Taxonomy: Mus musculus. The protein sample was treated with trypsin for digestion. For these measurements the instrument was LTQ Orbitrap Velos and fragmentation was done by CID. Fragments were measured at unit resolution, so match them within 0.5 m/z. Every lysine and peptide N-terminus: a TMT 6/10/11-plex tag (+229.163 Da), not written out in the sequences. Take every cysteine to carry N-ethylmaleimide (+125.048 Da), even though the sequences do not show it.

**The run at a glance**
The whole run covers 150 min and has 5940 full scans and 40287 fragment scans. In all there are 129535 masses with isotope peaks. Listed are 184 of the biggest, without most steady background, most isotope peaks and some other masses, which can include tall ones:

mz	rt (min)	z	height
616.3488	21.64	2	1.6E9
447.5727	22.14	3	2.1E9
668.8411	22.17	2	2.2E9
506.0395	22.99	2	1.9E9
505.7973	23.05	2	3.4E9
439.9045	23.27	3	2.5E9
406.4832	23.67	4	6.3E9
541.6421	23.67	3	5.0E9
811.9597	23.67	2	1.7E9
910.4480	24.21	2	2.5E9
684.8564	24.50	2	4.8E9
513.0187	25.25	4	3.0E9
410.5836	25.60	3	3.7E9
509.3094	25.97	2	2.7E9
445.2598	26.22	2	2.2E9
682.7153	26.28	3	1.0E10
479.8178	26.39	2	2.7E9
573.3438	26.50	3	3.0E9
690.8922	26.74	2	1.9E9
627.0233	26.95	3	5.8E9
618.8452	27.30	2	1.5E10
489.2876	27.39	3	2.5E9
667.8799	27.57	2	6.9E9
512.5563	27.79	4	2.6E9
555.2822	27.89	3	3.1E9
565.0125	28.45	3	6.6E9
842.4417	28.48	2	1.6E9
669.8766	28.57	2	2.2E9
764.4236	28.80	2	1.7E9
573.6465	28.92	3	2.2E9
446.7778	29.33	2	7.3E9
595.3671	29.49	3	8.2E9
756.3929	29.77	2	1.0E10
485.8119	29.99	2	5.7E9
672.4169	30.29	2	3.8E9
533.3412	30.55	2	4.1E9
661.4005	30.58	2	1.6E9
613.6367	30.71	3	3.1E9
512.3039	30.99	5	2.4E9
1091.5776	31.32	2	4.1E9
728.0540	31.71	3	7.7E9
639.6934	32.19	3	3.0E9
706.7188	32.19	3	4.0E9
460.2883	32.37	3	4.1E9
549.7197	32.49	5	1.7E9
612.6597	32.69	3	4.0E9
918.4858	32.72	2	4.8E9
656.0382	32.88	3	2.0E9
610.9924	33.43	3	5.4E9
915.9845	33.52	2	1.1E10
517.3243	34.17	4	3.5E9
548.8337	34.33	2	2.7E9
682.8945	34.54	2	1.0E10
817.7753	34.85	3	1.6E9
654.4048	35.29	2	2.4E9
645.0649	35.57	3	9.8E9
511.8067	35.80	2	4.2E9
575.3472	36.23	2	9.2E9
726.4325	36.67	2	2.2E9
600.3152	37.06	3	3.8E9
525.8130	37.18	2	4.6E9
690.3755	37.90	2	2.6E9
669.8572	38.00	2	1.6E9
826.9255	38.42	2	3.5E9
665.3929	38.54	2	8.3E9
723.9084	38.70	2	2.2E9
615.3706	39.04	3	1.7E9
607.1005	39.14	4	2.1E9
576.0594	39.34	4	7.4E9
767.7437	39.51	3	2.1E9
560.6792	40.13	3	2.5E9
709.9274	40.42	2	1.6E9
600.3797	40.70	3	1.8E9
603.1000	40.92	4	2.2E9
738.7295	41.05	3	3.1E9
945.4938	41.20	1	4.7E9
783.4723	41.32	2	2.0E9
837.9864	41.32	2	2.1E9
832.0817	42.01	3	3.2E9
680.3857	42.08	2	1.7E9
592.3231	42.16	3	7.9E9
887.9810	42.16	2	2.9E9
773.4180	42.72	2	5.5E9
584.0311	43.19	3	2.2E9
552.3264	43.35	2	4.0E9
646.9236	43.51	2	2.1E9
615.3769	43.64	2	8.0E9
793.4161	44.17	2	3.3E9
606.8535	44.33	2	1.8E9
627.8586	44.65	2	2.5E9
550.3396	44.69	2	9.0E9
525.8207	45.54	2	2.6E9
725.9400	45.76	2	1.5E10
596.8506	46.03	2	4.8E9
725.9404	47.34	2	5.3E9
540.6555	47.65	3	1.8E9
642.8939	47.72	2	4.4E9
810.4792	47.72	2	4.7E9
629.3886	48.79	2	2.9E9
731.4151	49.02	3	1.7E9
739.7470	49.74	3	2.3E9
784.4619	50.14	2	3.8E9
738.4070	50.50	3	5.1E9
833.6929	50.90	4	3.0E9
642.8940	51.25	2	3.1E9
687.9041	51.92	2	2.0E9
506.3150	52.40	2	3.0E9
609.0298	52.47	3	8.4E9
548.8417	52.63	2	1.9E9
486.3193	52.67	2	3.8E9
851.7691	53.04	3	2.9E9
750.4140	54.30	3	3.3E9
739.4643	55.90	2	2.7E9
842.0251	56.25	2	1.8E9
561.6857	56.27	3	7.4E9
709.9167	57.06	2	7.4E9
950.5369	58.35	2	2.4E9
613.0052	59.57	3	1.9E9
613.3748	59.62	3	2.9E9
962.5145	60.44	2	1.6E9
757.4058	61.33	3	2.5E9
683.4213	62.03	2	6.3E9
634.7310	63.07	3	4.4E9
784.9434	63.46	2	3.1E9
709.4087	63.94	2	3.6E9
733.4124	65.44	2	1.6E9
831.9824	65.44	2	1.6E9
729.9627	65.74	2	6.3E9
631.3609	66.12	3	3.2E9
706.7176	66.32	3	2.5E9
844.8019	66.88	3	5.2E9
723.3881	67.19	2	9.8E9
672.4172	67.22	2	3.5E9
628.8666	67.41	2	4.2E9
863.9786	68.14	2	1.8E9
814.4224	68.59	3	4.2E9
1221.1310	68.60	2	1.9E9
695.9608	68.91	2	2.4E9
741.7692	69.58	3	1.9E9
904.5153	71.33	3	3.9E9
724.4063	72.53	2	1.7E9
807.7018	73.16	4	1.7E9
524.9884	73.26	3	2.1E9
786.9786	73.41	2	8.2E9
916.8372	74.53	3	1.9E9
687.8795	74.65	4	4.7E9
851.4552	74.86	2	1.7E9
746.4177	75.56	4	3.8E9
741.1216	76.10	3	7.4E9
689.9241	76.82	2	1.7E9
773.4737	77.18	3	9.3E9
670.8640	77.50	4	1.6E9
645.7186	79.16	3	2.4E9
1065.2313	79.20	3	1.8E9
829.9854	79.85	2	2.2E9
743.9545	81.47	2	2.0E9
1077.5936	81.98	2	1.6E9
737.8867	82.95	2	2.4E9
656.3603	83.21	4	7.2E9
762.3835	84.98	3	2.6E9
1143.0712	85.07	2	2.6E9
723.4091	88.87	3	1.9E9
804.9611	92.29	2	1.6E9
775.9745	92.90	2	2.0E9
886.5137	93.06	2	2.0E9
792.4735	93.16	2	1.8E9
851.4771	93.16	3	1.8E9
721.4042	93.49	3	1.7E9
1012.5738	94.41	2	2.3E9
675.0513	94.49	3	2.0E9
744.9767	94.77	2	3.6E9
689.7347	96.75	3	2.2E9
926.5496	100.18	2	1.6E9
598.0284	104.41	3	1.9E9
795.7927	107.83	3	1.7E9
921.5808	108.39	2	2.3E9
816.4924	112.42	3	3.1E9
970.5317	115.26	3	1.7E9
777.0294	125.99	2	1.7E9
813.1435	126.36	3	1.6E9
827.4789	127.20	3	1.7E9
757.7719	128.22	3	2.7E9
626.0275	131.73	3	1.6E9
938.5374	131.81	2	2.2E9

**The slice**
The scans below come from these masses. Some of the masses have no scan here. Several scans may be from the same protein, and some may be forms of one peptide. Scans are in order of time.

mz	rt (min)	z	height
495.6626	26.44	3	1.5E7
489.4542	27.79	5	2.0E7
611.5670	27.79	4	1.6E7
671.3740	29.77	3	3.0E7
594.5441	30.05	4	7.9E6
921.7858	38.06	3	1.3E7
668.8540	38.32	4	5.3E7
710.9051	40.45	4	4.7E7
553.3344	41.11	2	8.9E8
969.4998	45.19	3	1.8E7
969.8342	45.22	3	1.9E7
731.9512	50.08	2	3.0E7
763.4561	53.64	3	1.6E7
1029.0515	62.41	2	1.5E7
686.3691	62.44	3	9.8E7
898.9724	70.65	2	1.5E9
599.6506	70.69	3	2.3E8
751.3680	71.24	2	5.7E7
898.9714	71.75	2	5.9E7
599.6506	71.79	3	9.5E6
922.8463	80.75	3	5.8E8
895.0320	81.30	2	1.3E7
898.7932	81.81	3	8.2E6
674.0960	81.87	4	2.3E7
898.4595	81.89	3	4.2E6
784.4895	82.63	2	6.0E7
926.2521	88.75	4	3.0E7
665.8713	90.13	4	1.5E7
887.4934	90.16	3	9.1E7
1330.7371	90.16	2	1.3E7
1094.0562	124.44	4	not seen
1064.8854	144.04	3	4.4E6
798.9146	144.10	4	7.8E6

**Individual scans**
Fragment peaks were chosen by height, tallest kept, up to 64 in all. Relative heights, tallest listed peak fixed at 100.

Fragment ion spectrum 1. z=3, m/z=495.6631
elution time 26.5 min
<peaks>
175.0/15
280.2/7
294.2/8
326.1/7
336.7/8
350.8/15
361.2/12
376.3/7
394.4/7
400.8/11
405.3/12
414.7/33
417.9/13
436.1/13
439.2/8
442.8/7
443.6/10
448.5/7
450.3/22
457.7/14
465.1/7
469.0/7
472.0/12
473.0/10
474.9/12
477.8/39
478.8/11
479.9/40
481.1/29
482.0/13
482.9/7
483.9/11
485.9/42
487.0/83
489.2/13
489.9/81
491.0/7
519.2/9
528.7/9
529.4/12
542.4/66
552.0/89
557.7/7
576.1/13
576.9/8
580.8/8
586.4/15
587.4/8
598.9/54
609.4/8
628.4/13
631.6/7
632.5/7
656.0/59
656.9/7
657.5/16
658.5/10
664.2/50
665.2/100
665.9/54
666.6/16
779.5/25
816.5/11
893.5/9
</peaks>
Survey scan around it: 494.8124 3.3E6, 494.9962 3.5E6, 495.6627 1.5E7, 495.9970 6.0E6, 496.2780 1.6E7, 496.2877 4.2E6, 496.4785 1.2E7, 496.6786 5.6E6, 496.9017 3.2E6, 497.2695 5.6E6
Annotation: 175.0 y1 | 586.4 y5 | 657.5 y6 | 350.8 b2^2 | 414.7 b3^2 | 485.9 b5^2 | 542.4 b6^2 | 598.9 b7^2 | 656.0 b8^2 | 294.2 y5^2 or b1^2 | 489.9 p-18^3
Suggested sequence: KLQAALINR
Probability: 0.99
From: Golgb1 protein (Golgb1, B2RWW2)

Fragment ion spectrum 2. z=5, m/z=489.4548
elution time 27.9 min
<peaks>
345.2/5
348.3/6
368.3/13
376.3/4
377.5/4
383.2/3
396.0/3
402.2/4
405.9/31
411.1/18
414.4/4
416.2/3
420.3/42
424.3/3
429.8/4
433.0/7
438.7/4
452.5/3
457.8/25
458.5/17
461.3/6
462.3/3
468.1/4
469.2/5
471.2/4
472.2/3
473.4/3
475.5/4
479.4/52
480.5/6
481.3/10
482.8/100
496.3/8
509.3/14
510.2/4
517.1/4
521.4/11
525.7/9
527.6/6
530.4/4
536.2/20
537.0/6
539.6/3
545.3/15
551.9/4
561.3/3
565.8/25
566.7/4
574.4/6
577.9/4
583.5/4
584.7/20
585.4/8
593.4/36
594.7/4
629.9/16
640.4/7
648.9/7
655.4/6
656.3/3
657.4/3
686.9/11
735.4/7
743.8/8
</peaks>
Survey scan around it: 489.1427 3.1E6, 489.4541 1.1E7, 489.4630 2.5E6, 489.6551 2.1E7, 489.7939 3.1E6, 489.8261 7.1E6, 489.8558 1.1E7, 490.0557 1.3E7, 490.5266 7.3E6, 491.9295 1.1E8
Annotation: 405.9 y4^2 | 479.4 y5^2 | 593.4 y7^2 | 345.2 b1 | 509.3 b6^2 | 565.8 b7^2 | 629.9 b8^2 | 420.3 b8^3 | 686.9 b9^2 | 458.5 b9^3 | 545.3 a2 or b11^3
Suggested sequence: DCHHLGIQNNFDYKR
Probability: 0.98
From: Deoxynucleoside triphosphate triphosphohydrolase SAMHD1 (Samhd1, Q60710)

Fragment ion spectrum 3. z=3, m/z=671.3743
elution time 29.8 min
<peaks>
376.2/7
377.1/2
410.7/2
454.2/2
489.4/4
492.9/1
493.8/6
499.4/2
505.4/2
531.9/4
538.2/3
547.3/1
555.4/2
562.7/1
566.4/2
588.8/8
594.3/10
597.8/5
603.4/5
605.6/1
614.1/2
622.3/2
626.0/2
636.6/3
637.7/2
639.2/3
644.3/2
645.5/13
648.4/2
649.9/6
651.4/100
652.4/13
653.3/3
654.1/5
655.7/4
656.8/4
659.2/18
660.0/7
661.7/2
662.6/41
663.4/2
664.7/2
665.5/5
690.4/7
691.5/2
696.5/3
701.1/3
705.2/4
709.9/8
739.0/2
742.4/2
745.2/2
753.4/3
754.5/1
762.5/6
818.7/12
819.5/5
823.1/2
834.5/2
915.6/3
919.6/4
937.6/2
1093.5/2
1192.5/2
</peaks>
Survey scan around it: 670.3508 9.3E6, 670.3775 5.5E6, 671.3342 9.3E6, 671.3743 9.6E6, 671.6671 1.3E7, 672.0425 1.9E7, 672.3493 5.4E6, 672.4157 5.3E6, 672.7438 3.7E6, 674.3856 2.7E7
Annotation: 376.2 y1 | 489.4 y2 | 603.4 y3 | 690.4 y4 | 919.6 y6 | 709.9 y10^2 | 594.3 b3 | 410.7 b5^2 | 454.2 b6^2 | 597.8 b8^2 | 762.5 b11^2 | 588.8 b8-18^2 | 818.7 b12^2 or y5 | 377.1 y1 isotope
Suggested sequence: NLHPESWTQSNIK
Probability: 0.99
From: Probable leucine--tRNA ligase, mitochondrial (Lars2, Q8VDC0)

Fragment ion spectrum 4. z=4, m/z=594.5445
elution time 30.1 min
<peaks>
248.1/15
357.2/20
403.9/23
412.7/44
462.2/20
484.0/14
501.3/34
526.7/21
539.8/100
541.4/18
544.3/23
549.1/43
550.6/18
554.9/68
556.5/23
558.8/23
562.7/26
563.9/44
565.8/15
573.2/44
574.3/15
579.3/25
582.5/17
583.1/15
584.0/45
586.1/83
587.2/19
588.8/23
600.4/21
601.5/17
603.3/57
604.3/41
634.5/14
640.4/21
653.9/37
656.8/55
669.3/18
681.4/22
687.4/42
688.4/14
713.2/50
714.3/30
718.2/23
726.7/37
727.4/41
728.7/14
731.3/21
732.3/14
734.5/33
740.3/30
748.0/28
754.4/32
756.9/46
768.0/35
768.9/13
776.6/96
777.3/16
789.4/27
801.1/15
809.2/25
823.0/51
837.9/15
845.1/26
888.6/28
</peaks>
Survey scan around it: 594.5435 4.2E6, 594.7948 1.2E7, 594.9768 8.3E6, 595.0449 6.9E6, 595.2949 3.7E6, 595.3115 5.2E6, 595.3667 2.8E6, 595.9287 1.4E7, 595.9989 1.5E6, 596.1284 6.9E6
Annotation: 603.3 y5 | 731.3 y6 | 726.7 y10^2 | 776.6 y11^2 | 845.1 y12^2 | 563.9 y12^3 | 888.6 y13^2 | 501.3 b3 | 600.4 b4 | 687.4 b5 | 412.7 b6^2 | 640.4 b9^2 | 754.4 b10^2 | 823.0 b11^2 | 653.9 b14^3 | 734.5 b16^3 | 669.3 b5-18 | 549.1 y8^2 or b11^3 | 688.4 b5 isotope
Suggested sequence: SLAVSHVCQCHQGELER
Probability: 0.99
From: Golgb1 protein (Golgb1, B2RWW2)

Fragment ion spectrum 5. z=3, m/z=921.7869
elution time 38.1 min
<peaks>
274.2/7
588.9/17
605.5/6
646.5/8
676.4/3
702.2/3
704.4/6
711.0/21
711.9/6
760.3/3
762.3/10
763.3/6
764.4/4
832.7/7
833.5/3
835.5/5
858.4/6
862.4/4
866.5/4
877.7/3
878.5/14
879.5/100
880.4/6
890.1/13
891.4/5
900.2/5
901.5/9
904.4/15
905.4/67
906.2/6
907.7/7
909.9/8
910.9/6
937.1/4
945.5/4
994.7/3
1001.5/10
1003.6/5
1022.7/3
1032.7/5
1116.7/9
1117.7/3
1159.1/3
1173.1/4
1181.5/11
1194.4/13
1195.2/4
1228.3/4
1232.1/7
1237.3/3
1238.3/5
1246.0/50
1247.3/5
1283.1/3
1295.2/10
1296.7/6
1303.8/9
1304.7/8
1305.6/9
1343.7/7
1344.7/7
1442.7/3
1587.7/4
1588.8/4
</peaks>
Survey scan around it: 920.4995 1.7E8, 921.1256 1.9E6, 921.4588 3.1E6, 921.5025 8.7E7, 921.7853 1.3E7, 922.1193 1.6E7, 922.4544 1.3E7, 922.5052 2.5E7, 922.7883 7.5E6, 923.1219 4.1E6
Annotation: 274.2 y2 | 762.3 y6 | 891.4 y7 | 588.9 y9^2 | 646.5 y10^2 | 711.0 y11^2 | 866.5 y14^2 | 909.9 y15^2 | 1194.4 y20^2 | 704.4 b4 | 945.5 b6 | 1032.7 b7 | 1343.7 b10 | 1587.7 b12 | 937.1 b14^2 | 1001.5 b15^2 | 1116.7 b17^2 | 1181.5 b18^2 | 1246.0 b19^2 | 1295.2 b20^2 | 676.4 a4 | 763.3 y6 isotope | 1344.7 b10 isotope | 1588.8 b12 isotope
Suggested sequence: FNNVQLSPVDEDREETEEEVR
Probability: 0.99
From: Isoform 3 of H(+)/Cl(-) exchange transporter 3 (Clcn3, P51791-3)

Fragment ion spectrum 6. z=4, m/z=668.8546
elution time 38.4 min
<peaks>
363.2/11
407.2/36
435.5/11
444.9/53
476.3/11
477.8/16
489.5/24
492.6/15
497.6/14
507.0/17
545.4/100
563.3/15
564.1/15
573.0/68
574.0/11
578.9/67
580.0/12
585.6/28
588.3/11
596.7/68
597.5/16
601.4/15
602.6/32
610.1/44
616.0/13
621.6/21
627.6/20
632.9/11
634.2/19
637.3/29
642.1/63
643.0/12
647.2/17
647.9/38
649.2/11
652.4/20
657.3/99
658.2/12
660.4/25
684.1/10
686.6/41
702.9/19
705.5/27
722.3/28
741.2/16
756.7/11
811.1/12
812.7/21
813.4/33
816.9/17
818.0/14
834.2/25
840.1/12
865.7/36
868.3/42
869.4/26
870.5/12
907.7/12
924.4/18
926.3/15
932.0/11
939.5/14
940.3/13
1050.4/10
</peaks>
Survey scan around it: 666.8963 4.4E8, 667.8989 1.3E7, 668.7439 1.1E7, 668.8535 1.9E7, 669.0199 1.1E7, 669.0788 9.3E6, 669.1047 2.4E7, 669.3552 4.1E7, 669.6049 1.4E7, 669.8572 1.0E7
Annotation: 868.3 y7 | 939.5 y8 | 489.5 b5^2 | 610.1 b7^2 | 816.9 b10^2 | 602.6 b12^3 | 869.4 y7 isotope
Suggested sequence: GKPVHLQIWDTAGQDDYDR
Probability: 0.45
From: Rho-related GTP-binding protein RhoD (Rhod, P97348), if the peptide is right

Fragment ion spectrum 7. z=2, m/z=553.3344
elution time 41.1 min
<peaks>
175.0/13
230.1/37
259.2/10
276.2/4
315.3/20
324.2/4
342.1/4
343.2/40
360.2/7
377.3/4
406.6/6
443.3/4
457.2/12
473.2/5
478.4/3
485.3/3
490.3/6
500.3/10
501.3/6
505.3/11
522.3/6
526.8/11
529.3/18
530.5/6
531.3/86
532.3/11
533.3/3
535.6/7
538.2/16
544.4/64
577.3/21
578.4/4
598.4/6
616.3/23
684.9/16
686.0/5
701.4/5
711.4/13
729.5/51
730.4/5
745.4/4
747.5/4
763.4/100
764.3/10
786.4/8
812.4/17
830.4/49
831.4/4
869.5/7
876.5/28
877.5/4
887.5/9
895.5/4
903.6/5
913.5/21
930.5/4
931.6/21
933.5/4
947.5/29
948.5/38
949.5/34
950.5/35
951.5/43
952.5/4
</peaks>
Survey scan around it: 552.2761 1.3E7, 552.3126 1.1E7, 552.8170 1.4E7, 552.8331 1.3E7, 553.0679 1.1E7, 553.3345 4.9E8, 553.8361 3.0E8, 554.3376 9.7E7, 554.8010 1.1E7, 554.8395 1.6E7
Annotation: 175.0 y1 | 276.2 y2 | 377.3 y3 | 490.3 y4 | 577.3 y5 | 763.4 y6 | 343.2 b1 | 529.3 b2 | 616.3 b3 | 729.5 b4 | 830.4 b5 | 931.6 b6 | 259.2 y2-17 | 360.2 y3-17 | 473.2 y4-17 | 745.4 y6-18 | 598.4 b3-18 | 711.4 b4-18 | 812.4 b5-18 | 913.5 b6-18 | 315.3 a1 | 701.4 a4 | 903.6 a6 | 544.4 p-18^2 | 530.5 b2 isotope | 578.4 y5 isotope | 730.4 b4 isotope | 764.3 y6 isotope | 831.4 b5 isotope
Suggested sequence: LWSLTTR
Probability: 0.99
From: Probable leucine--tRNA ligase, mitochondrial (Lars2, Q8VDC0)

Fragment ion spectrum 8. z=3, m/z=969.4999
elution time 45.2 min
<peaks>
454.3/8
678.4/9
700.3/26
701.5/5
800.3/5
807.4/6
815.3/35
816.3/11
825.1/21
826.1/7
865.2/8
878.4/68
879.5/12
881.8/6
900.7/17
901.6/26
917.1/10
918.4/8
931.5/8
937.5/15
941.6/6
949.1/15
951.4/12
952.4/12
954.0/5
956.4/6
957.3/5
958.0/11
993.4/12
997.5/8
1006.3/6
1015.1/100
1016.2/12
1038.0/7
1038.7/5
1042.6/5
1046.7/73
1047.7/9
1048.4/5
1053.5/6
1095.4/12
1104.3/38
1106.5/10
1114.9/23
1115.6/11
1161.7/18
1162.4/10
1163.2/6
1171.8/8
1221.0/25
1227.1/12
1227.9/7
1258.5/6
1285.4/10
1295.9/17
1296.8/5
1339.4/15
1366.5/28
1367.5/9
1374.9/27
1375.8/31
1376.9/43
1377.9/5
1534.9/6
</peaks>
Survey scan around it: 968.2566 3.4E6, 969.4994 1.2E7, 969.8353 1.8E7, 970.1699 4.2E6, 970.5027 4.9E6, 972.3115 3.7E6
Annotation: 678.4 y5 | 807.4 y6 | 878.4 y7 | 993.4 y8 | 1106.5 y9 | 1534.9 y11 | 825.1 y12^2 | 1046.7 y16^2 | 1104.3 y17^2 | 1161.7 y18^2 | 1227.1 y19^2 | 1295.9 y20^2 | 454.3 b2 | 700.3 b4 | 815.3 b5 | 1042.6 b7 | 1258.5 b9 | 958.0 b13^2 | 1015.1 b14^2 | 1114.9 b16^2 | 1171.8 b17^2 | 1221.0 b18^2 | 1285.4 b19^2 | 1366.5 b20^2 | 701.5 b4 isotope | 816.3 b5 isotope | 879.5 y7 isotope
Suggested sequence: SHMDDLNSENAKLDAELVQYR
Probability: 0.99
From: Golgb1 protein (Golgb1, B2RWW2)

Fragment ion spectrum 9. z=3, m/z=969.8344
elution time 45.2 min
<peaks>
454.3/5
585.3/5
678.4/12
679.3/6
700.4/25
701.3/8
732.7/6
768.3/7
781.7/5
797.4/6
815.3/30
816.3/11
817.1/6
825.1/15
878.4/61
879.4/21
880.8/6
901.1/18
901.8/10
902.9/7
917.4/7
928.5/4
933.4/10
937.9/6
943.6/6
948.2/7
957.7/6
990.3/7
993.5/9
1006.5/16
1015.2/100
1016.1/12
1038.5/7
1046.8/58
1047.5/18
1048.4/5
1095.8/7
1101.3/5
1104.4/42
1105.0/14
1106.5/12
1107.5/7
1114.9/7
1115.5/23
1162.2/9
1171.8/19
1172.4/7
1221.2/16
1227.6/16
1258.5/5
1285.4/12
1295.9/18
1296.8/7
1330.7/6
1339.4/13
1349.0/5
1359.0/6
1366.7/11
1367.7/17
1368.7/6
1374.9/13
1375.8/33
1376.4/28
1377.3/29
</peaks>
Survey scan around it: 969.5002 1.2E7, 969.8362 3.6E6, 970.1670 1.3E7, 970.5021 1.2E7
Annotation: 678.4 y5 | 878.4 y7 | 993.5 y8 | 1106.5 y9 | 732.7 y10^2 | 825.1 y12^2 | 933.4 y14^2 | 990.3 y15^2 | 1046.8 y16^2 | 1104.4 y17^2 | 1227.6 y19^2 | 1295.9 y20^2 | 454.3 b2 | 585.3 b3 | 700.4 b4 | 815.3 b5 | 928.5 b6 | 1258.5 b9 | 901.1 b12^2 | 957.7 b13^2 | 1015.2 b14^2 | 1115.5 b16^2 | 1171.8 b17^2 | 1221.2 b18^2 | 1285.4 b19^2 | 1366.7 b20^2 | 797.4 b5-18 | 679.3 y5 isotope | 701.3 b4 isotope | 816.3 b5 isotope | 879.4 y7 isotope | 1107.5 y9 isotope
Suggested sequence: SHMDDLNSENAKLDAELVQYR picked at isotope +1
Probability: 0.98
From: Golgb1 protein (Golgb1, B2RWW2)

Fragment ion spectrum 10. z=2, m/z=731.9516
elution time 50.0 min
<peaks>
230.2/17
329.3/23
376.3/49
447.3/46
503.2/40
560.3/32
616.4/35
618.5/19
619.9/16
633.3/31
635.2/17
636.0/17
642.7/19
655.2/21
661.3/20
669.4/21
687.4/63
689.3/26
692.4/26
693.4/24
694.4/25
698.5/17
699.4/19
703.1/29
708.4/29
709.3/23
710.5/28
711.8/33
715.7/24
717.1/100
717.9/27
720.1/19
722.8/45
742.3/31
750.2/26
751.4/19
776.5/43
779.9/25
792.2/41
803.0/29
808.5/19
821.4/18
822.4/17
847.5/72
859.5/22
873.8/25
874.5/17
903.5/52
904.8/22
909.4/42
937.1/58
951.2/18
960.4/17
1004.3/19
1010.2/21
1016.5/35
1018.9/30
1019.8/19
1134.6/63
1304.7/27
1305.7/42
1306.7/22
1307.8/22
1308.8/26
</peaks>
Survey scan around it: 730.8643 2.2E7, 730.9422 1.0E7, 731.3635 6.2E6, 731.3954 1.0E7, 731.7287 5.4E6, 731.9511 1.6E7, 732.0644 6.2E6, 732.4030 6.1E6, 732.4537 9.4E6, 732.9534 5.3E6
Annotation: 376.3 y1 | 447.3 y2 | 560.3 y3 | 689.3 y4 | 776.5 y5 | 847.5 y6 | 1134.6 y9 | 329.3 b1 | 503.2 b3 | 616.4 b4 | 687.4 b5 | 903.5 b7 | 1016.5 b8 | 669.4 b5-18 | 722.8 p-18^2
Suggested sequence: VSSIASELAK
Probability: 0.99
From: Golgb1 protein (Golgb1, B2RWW2)

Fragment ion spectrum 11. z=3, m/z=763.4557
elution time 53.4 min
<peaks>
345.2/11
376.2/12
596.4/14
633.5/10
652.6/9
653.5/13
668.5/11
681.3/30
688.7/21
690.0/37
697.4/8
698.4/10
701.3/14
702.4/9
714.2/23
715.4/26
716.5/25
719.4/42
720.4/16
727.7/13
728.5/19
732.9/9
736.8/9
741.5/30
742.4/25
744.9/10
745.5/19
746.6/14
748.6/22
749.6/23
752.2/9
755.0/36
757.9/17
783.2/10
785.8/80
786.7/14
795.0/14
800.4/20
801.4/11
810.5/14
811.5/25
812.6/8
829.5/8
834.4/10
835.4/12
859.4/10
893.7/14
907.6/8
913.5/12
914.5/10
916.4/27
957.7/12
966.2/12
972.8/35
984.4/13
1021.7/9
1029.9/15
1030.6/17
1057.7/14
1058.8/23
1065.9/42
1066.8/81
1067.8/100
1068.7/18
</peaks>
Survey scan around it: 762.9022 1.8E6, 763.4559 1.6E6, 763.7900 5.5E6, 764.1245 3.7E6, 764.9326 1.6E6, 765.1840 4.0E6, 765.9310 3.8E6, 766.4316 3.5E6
Annotation: 376.2 y1 | 719.4 y4 | 834.4 y5 | 688.7 y8^2 | 744.9 y9^2 | 859.4 y11^2 | 972.8 y13^2 | 345.2 b1 | 701.3 b4 | 800.4 b5 | 913.5 b6 | 785.8 b10^2 | 720.4 y4 isotope | 801.4 b5 isotope
Suggested sequence: DLNEVIAIKDSQQK
Probability: 0.99
From: Golgb1 protein (Golgb1, B2RWW2)

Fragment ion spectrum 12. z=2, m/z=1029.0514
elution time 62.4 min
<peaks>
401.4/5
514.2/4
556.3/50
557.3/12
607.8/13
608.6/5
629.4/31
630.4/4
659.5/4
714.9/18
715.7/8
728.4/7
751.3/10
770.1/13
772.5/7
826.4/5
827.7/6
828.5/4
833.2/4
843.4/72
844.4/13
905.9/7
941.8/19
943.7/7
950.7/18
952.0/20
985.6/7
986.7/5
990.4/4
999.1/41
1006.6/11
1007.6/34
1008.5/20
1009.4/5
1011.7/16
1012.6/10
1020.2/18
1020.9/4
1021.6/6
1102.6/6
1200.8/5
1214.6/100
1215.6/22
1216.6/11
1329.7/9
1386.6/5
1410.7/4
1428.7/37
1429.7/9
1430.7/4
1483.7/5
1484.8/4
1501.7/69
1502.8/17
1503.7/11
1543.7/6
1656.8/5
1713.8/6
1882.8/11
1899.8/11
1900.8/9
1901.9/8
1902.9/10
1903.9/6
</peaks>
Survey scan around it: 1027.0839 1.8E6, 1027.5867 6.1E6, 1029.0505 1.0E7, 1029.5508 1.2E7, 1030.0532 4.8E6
Annotation: 556.3 y4 | 1214.6 y7 | 607.8 y7^2 | 1329.7 y8 | 1428.7 y9 | 714.9 y9^2 | 1543.7 y10 | 772.5 y10^2 | 1656.8 y11 | 1713.8 y12 | 514.2 b3 | 629.4 b4 | 728.4 b5 | 843.4 b6 | 1200.8 b7 | 1386.6 b8 | 1501.7 b9 | 751.3 b9^2 | 1882.8 b12 | 941.8 b12^2 | 1410.7 y9-18 | 826.4 b6-17 | 1483.7 b9-18 | 1020.2 p-18^2 | 557.3 y4 isotope | 630.4 b4 isotope | 844.4 b6 isotope | 1215.6 y7 isotope | 1429.7 y9 isotope | 1502.8 b9 isotope
Suggested sequence: NGIDVDKWDYFAR
Probability: 0.99
From: Deoxynucleoside triphosphate triphosphohydrolase SAMHD1 (Samhd1, Q60710)

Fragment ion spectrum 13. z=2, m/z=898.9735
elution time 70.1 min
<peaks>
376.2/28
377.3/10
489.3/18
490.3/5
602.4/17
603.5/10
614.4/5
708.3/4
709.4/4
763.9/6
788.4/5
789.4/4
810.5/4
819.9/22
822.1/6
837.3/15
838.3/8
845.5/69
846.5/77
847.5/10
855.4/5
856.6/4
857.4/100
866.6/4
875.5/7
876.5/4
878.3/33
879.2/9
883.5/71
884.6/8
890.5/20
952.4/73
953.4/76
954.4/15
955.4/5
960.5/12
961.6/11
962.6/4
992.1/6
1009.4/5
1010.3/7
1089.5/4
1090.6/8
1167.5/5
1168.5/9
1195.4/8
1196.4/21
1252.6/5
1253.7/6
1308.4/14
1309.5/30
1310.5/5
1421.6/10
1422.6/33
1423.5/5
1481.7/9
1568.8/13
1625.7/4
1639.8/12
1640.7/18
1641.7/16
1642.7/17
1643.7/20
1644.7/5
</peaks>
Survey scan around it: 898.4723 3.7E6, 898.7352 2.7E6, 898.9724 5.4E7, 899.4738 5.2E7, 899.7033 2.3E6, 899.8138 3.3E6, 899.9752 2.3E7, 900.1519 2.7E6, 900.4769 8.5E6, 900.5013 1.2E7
Annotation: 376.2 y1 | 489.3 y2 | 602.4 y3 | 788.4 y4 | 845.5 y5 | 960.5 y6 | 1089.5 y7 | 1252.6 y8 | 708.3 b3 | 837.3 b4 | 952.4 b5 | 1009.4 b6 | 1195.4 b7 | 1308.4 b8 | 1421.6 b9 | 1167.5 a7 | 377.3 y1 isotope | 490.3 y2 isotope | 838.3 b4 isotope
Suggested sequence: SCYEDGWLIK
Probability: 0.99
From: Glycine cleavage system H protein, mitochondrial (Gcsh, Q91WK5)

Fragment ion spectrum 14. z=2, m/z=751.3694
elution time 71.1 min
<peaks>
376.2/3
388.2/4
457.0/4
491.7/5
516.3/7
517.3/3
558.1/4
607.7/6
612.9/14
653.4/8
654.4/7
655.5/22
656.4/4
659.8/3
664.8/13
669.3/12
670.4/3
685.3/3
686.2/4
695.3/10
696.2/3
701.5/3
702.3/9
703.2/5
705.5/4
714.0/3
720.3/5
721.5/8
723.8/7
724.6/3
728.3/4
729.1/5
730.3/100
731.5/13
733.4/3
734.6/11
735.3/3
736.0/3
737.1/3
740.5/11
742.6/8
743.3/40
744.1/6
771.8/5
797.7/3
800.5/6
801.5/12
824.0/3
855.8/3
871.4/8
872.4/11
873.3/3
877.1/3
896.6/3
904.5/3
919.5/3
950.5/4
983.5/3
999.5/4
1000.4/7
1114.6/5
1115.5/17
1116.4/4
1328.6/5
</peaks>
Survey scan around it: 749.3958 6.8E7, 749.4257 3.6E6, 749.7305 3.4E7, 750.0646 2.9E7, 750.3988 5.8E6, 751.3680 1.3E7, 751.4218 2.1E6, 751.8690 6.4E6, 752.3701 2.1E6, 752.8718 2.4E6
Annotation: none
Suggested sequence: unknown

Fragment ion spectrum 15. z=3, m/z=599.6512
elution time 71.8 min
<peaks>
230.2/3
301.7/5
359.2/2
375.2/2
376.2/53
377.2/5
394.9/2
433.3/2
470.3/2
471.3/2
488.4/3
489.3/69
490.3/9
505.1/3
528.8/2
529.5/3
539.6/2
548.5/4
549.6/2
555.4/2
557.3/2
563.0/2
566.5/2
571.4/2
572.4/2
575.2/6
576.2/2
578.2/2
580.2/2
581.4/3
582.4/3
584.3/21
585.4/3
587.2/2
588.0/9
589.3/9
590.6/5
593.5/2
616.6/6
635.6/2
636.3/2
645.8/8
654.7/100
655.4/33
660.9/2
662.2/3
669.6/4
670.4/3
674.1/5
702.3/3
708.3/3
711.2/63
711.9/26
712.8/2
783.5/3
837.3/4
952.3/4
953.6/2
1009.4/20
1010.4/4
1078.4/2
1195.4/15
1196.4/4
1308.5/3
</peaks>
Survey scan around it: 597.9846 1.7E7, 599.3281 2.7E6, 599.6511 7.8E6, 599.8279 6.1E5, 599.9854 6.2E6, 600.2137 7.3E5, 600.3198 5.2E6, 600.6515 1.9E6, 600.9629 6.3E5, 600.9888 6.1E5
The same neutral mass as scan 13, in a different charge state, but 2 min later. Recurring here: scan 13's b3, b4, b5, b6, b7, b8, y1 and y2.
Annotation: 376.2 y1 | 489.3 y2 | 301.7 y3^2 | 708.3 b3 | 837.3 b4 | 952.3 b5 | 1009.4 b6 | 505.1 b6^2 | 1195.4 b7 | 1308.5 b8 | 654.7 b8^2 | 711.2 b9^2 | 471.3 y2-18 | 584.3 y3-18 | 589.3 b7-18^2 | 645.8 b8-18^2 | 702.3 b9-18^2 | 377.2 y1 isotope | 490.3 y2 isotope | 1010.4 b6 isotope | 1196.4 b7 isotope
Suggested sequence: SCYEDGWLIK
Probability: 0.99
From: Glycine cleavage system H protein, mitochondrial (Gcsh, Q91WK5)

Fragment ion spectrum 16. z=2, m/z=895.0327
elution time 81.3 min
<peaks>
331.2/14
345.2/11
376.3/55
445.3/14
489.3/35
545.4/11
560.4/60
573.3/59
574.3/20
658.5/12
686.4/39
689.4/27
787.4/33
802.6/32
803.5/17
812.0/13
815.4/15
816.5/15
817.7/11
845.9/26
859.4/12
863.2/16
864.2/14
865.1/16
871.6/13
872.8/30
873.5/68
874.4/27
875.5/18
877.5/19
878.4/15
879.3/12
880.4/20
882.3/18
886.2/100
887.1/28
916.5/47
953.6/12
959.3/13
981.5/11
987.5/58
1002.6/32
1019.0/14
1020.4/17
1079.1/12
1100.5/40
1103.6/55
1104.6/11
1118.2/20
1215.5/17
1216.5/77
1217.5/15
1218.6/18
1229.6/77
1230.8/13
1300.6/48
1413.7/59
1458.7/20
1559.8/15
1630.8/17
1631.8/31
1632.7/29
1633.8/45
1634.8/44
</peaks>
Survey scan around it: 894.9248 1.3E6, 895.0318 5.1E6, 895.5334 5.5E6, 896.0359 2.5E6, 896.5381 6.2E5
Annotation: 376.3 y1 | 489.3 y2 | 560.4 y3 | 689.4 y4 | 802.6 y5 | 873.5 y6 | 1002.6 y7 | 1103.6 y8 | 1216.5 y9 | 1458.7 y11 | 331.2 b1 | 445.3 b2 | 573.3 b3 | 686.4 b4 | 787.4 b5 | 916.5 b6 | 987.5 b7 | 1100.5 b8 | 1229.6 b9 | 1300.6 b10 | 1413.7 b11 | 545.4 a3 | 886.2 p-18^2 | 574.3 b3 isotope | 803.5 y5 isotope | 874.4 y6 isotope | 1104.6 y8 isotope | 1217.5 y9 isotope | 1230.8 b9 isotope
Suggested sequence: TNQLTEALEAIK
Probability: 0.99
From: Golgb1 protein (Golgb1, B2RWW2)

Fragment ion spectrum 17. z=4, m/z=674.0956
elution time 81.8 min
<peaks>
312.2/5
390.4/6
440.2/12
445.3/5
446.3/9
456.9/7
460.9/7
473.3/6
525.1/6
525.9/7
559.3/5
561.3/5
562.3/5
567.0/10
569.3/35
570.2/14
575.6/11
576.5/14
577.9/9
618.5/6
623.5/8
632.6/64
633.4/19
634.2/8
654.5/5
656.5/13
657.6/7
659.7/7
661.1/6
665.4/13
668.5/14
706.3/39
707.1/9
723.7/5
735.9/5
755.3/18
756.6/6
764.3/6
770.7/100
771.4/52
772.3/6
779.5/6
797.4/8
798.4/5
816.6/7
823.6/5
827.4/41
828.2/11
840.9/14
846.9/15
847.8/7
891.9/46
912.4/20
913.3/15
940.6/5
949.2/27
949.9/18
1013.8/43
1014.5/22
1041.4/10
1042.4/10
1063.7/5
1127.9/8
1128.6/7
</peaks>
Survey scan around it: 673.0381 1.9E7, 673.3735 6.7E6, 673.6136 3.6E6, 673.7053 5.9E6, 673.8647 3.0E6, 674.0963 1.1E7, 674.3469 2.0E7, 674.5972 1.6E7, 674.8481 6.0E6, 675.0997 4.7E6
Annotation: 312.2 y2 | 440.2 y3 | 569.3 y4 | 668.5 y5 | 797.4 y6 | 912.4 y7 | 1041.4 y8 | 577.9 y9^2 | 460.9 b4^2 | 632.6 b7^2 | 706.3 b8^2 | 770.7 b9^2 | 827.4 b10^2 | 891.9 b11^2 | 949.2 b12^2 | 1013.8 b13^2 | 1127.9 b15^2 | 779.5 y6-18 | 570.2 y4 isotope | 913.3 y7 isotope
Suggested sequence: SDMKETIFELEDEVEQHR
Probability: 0.99
From: Cytospin-A (Specc1l, Q2KN98)

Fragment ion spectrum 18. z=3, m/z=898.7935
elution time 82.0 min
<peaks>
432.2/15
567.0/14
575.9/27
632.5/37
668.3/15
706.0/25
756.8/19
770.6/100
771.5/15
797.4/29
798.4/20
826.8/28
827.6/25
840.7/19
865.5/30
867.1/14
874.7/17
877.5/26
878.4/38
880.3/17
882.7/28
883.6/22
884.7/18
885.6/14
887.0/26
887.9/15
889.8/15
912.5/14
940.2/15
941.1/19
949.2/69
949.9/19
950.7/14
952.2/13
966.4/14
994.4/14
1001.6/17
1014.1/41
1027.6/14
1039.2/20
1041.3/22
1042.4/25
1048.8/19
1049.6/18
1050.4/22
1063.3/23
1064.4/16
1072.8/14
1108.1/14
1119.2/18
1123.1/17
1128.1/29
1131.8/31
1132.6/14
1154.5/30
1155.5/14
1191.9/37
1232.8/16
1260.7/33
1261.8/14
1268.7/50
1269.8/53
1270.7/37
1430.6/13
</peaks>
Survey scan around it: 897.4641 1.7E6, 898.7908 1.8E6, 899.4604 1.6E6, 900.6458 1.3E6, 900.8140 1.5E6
Annotation: 668.3 y5 | 797.4 y6 | 912.5 y7 | 1041.3 y8 | 1154.5 y9 | 1430.6 y11 | 1131.8 y16^2 | 432.2 b2 | 575.9 b6^2 | 632.5 b7^2 | 706.0 b8^2 | 770.6 b9^2 | 826.8 b10^2 | 949.2 b12^2 | 1063.3 b14^2 | 1191.9 b16^2 | 840.7 b17^3 | 1155.5 y9 isotope
Suggested sequence: SDMKETIFELEDEVEQHR picked at isotope +1
Probability: 0.99
From: Cytospin-A (Specc1l, Q2KN98)

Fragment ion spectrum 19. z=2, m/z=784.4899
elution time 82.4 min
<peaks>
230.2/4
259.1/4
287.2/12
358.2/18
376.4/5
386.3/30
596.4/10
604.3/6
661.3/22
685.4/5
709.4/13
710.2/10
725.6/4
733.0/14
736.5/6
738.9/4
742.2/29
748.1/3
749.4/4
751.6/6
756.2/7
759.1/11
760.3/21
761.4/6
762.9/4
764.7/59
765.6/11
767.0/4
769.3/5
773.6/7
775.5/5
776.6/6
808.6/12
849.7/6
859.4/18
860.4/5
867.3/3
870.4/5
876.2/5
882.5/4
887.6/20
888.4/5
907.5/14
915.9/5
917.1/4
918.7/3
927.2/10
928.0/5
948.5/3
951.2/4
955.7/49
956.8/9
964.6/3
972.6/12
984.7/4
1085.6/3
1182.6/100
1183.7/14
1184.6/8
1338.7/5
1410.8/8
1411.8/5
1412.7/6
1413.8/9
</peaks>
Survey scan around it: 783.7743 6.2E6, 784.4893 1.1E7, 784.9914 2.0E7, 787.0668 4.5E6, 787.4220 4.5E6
Annotation: 376.4 y1 | 604.3 y2 | 661.3 y3 | 760.3 y4 | 859.4 y5 | 972.6 y6 | 1085.6 y7 | 1182.6 y8 | 287.2 b1 | 386.3 b2 | 596.4 b4 | 709.4 b5 | 808.6 b6 | 907.5 b7 | 964.6 b8 | 259.1 a1 | 358.2 a2 or y1-18 | 775.5 p-18^2 | 761.4 y4 isotope | 860.4 y5 isotope | 1183.7 y8 isotope
Suggested sequence: GVPIIVVGCK
Probability: 0.99
From: Rho-related GTP-binding protein RhoD (Rhod, P97348)

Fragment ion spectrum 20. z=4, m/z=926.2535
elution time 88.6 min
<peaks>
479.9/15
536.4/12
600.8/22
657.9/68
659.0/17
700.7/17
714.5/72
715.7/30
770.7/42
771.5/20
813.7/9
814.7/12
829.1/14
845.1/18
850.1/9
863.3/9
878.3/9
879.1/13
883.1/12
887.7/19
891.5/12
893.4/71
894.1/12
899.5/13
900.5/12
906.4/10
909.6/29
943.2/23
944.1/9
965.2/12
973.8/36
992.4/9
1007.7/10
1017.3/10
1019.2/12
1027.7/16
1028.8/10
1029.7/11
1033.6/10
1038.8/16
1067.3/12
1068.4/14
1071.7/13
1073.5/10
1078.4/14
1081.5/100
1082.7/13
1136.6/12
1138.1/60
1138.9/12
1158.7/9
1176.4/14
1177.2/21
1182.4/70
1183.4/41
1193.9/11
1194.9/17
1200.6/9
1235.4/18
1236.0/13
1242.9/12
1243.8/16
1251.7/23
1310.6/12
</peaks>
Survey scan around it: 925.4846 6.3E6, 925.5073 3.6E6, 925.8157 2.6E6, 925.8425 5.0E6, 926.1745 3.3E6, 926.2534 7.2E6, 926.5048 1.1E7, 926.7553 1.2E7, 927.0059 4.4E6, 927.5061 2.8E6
Annotation: 1033.6 y6 | 845.1 y12^2 | 909.6 y13^2 | 973.8 y14^2 | 1081.5 y16^2 | 1138.1 y17^2 | 1194.9 y18^2 | 1251.7 y19^2 | 479.9 b4^2 | 1071.7 b5 | 536.4 b5^2 | 657.9 b7^2 | 714.5 b8^2 | 814.7 b10^2 | 943.2 b12^2 | 1007.7 b13^2 | 1136.6 b15^2 | 1193.9 b16^2 | 1200.6 b6 or y8-17
Suggested sequence: EIKELENLLSQEEEENVALEEENKR
Probability: 0.99
From: Golgb1 protein (Golgb1, B2RWW2)

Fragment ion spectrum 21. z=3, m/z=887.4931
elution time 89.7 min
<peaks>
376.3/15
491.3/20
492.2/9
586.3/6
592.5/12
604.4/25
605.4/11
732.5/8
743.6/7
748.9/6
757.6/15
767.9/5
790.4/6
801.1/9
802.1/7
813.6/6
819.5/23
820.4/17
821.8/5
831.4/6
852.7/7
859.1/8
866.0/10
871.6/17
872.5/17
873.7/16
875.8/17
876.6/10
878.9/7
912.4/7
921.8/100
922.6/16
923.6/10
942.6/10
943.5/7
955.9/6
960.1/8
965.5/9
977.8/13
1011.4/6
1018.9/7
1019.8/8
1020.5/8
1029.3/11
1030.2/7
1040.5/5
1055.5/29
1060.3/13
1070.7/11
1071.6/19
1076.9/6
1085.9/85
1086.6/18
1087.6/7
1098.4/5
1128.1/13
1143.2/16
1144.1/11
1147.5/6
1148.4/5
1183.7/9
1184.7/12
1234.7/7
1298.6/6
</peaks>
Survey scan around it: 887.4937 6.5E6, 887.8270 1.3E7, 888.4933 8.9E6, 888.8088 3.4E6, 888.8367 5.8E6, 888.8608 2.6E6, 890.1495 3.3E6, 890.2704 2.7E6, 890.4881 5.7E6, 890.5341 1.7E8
Annotation: 376.3 y1 | 491.3 y2 | 604.4 y3 | 732.5 y4 | 819.5 y5 | 1147.5 y8 | 1234.7 y9 | 743.6 b5 | 871.6 b6 | 942.6 b7 | 1070.7 b8 | 1183.7 b9 | 592.5 b9^2 | 1298.6 b10 | 757.6 b12^2 | 921.8 b15^2 | 1029.3 b17^2 | 1085.9 b18^2 | 1143.2 b19^2 | 586.3 y3-18 | 872.5 y6-18 | 912.4 b15-18^2 | 605.4 y3 isotope | 943.5 b7 isotope | 1148.4 y8 isotope
Suggested sequence: LISSLQAQLDQSEQASQLDK
Probability: 0.99
From: Golgb1 protein (Golgb1, B2RWW2)

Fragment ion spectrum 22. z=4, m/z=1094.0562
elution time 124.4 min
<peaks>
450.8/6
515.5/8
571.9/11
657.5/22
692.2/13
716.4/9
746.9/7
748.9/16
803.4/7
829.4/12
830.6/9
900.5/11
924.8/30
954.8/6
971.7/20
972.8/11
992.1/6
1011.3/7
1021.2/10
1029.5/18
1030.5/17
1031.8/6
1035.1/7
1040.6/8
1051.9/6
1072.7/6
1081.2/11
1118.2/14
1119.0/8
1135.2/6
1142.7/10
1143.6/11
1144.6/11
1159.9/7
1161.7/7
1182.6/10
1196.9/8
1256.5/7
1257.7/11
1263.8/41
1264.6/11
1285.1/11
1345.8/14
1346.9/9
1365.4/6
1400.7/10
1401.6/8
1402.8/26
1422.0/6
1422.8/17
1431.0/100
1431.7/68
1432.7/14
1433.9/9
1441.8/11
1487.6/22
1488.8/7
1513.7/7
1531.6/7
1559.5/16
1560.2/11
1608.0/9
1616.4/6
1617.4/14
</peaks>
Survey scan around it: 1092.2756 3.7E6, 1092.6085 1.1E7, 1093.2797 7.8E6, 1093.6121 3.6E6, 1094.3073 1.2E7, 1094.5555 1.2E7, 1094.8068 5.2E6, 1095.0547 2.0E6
Annotation: 746.9 y10^2 | 803.4 y11^2 | 1118.2 y17^2 | 1263.8 y19^2 | 1431.0 y22^2 | 1487.6 y23^2 | 992.1 y23^3 | 1559.5 y25^2 | 1616.4 y26^2 | 716.4 b4 | 829.4 b5 | 900.5 b6 | 450.8 b6^2 | 1029.5 b7 | 1142.7 b8 | 571.9 b8^2 | 1256.5 b9 | 657.5 b10^2 | 1400.7 b11 | 1513.7 b12 | 924.8 b15^2 | 1285.1 b21^2 | 1021.2 y8 or y24^3 | 1182.6 y18^2 or y29^3 | 1401.6 b11 isotope
Suggested sequence: LMNQLAELNGSIGNYYQDVTDAQIKNEQLESEMR
Probability: 0.90
From: Golgb1 protein (Golgb1, B2RWW2)

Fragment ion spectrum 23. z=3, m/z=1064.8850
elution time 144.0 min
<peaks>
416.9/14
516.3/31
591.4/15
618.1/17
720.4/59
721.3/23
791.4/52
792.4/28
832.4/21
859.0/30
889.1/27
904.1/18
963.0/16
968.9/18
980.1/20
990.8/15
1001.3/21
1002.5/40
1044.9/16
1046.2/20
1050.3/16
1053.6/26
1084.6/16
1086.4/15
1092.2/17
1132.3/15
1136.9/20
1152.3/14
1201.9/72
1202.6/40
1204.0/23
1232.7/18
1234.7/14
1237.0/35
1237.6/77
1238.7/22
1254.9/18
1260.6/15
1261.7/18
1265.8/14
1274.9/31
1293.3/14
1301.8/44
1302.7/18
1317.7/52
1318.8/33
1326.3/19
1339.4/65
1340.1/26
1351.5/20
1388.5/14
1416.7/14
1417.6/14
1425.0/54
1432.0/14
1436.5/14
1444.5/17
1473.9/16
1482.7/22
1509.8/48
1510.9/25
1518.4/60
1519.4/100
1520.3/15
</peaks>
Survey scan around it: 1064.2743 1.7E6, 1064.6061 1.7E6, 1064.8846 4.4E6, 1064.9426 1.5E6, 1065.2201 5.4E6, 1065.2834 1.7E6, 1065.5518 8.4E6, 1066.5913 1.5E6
Annotation: 516.3 y4 | 1002.5 y6 | 1317.7 y8 | 1416.7 y9 | 859.0 y11^2 | 980.1 y13^2 | 1201.9 y17^2 | 1237.6 y18^2 | 1301.8 y19^2 | 1351.5 y20^2 | 1425.0 y21^2 | 591.4 b3 | 720.4 b4 | 791.4 b5 | 1234.7 b9 | 889.1 b13^2 | 1274.9 b17^2 | 1339.4 b18^2 | 1444.5 b20^2 | 1509.8 b21^2 | 1265.8 b17-18^2 | 721.3 b4 isotope | 792.4 b5 isotope | 1318.8 y8 isotope | 1417.6 y9 isotope
Suggested sequence: DFVEAPSQMLENWVWEKEPLMR
Probability: 0.99
From: Thimet oligopeptidase (Thop1, Q8C1A5)

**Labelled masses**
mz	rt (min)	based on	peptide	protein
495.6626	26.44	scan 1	KLQAALINR	Golgb1
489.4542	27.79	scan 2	DCHHLGIQNNFDYKR	Samhd1
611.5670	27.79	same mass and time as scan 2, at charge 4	DCHHLGIQNNFDYKR	Samhd1
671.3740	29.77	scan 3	NLHPESWTQSNIK	Lars2
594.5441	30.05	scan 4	SLAVSHVCQCHQGELER	Golgb1
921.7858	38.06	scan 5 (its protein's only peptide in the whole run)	FNNVQLSPVDEDREETEEEVR	Clcn3 (rests on one peptide)
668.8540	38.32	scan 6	GKPVHLQIWDTAGQDDYDR (only a guess)	Rhod, if the peptide is right
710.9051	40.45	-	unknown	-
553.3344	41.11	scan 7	LWSLTTR	Lars2
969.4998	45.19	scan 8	SHMDDLNSENAKLDAELVQYR	Golgb1
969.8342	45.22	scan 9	SHMDDLNSENAKLDAELVQYR picked at isotope +1	Golgb1
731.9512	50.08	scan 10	VSSIASELAK	Golgb1
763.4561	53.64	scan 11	DLNEVIAIKDSQQK	Golgb1
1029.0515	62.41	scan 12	NGIDVDKWDYFAR	Samhd1
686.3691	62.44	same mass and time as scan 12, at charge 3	NGIDVDKWDYFAR	Samhd1
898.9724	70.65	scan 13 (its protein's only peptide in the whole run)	SCYEDGWLIK	Gcsh (rests on one peptide)
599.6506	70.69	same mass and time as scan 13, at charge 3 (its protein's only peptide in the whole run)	SCYEDGWLIK	Gcsh (rests on one peptide)
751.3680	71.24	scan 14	unknown	-
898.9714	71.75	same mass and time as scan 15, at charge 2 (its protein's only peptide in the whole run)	SCYEDGWLIK	Gcsh (rests on one peptide)
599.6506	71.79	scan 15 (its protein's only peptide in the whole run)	SCYEDGWLIK	Gcsh (rests on one peptide)
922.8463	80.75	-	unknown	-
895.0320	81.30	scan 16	TNQLTEALEAIK	Golgb1
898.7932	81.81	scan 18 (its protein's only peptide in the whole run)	SDMKETIFELEDEVEQHR picked at isotope +1	Specc1l (rests on one peptide)
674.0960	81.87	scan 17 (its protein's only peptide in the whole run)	SDMKETIFELEDEVEQHR	Specc1l (rests on one peptide)
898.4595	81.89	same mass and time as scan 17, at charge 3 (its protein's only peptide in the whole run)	SDMKETIFELEDEVEQHR	Specc1l (rests on one peptide)
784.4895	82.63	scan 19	GVPIIVVGCK	Rhod
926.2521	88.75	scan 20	EIKELENLLSQEEEENVALEEENKR	Golgb1
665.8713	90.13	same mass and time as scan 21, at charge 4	LISSLQAQLDQSEQASQLDK	Golgb1
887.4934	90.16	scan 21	LISSLQAQLDQSEQASQLDK	Golgb1
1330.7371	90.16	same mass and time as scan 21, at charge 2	LISSLQAQLDQSEQASQLDK	Golgb1
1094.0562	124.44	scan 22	LMNQLAELNGSIGNYYQDVTDAQIKNEQLESEMR	Golgb1
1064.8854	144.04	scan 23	DFVEAPSQMLENWVWEKEPLMR	Thop1
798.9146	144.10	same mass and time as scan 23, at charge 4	DFVEAPSQMLENWVWEKEPLMR	Thop1

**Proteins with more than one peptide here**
- Scans 1, 4, 8, 9, 10, 11, 16, 20, 21 and 22: 9 peptides of Golgb1 protein (Golgb1, B2RWW2). These scans cover residues 161-180, 673-689, 988-996, 1314-1323, 1914-1947, 2397-2421, 2426-2437, 2505-2525 and 2527-2540 of its 3238 residues.
- Scans 2 and 12: 2 peptides of Deoxynucleoside triphosphate triphosphohydrolase SAMHD1 (Samhd1, Q60710). These scans cover residues 338-365 of its 658 residues.
- Scans 3 and 7: 2 peptides of Probable leucine--tRNA ligase, mitochondrial (Lars2, Q8VDC0). These scans cover residues 142-154 and 694-700 of its 902 residues.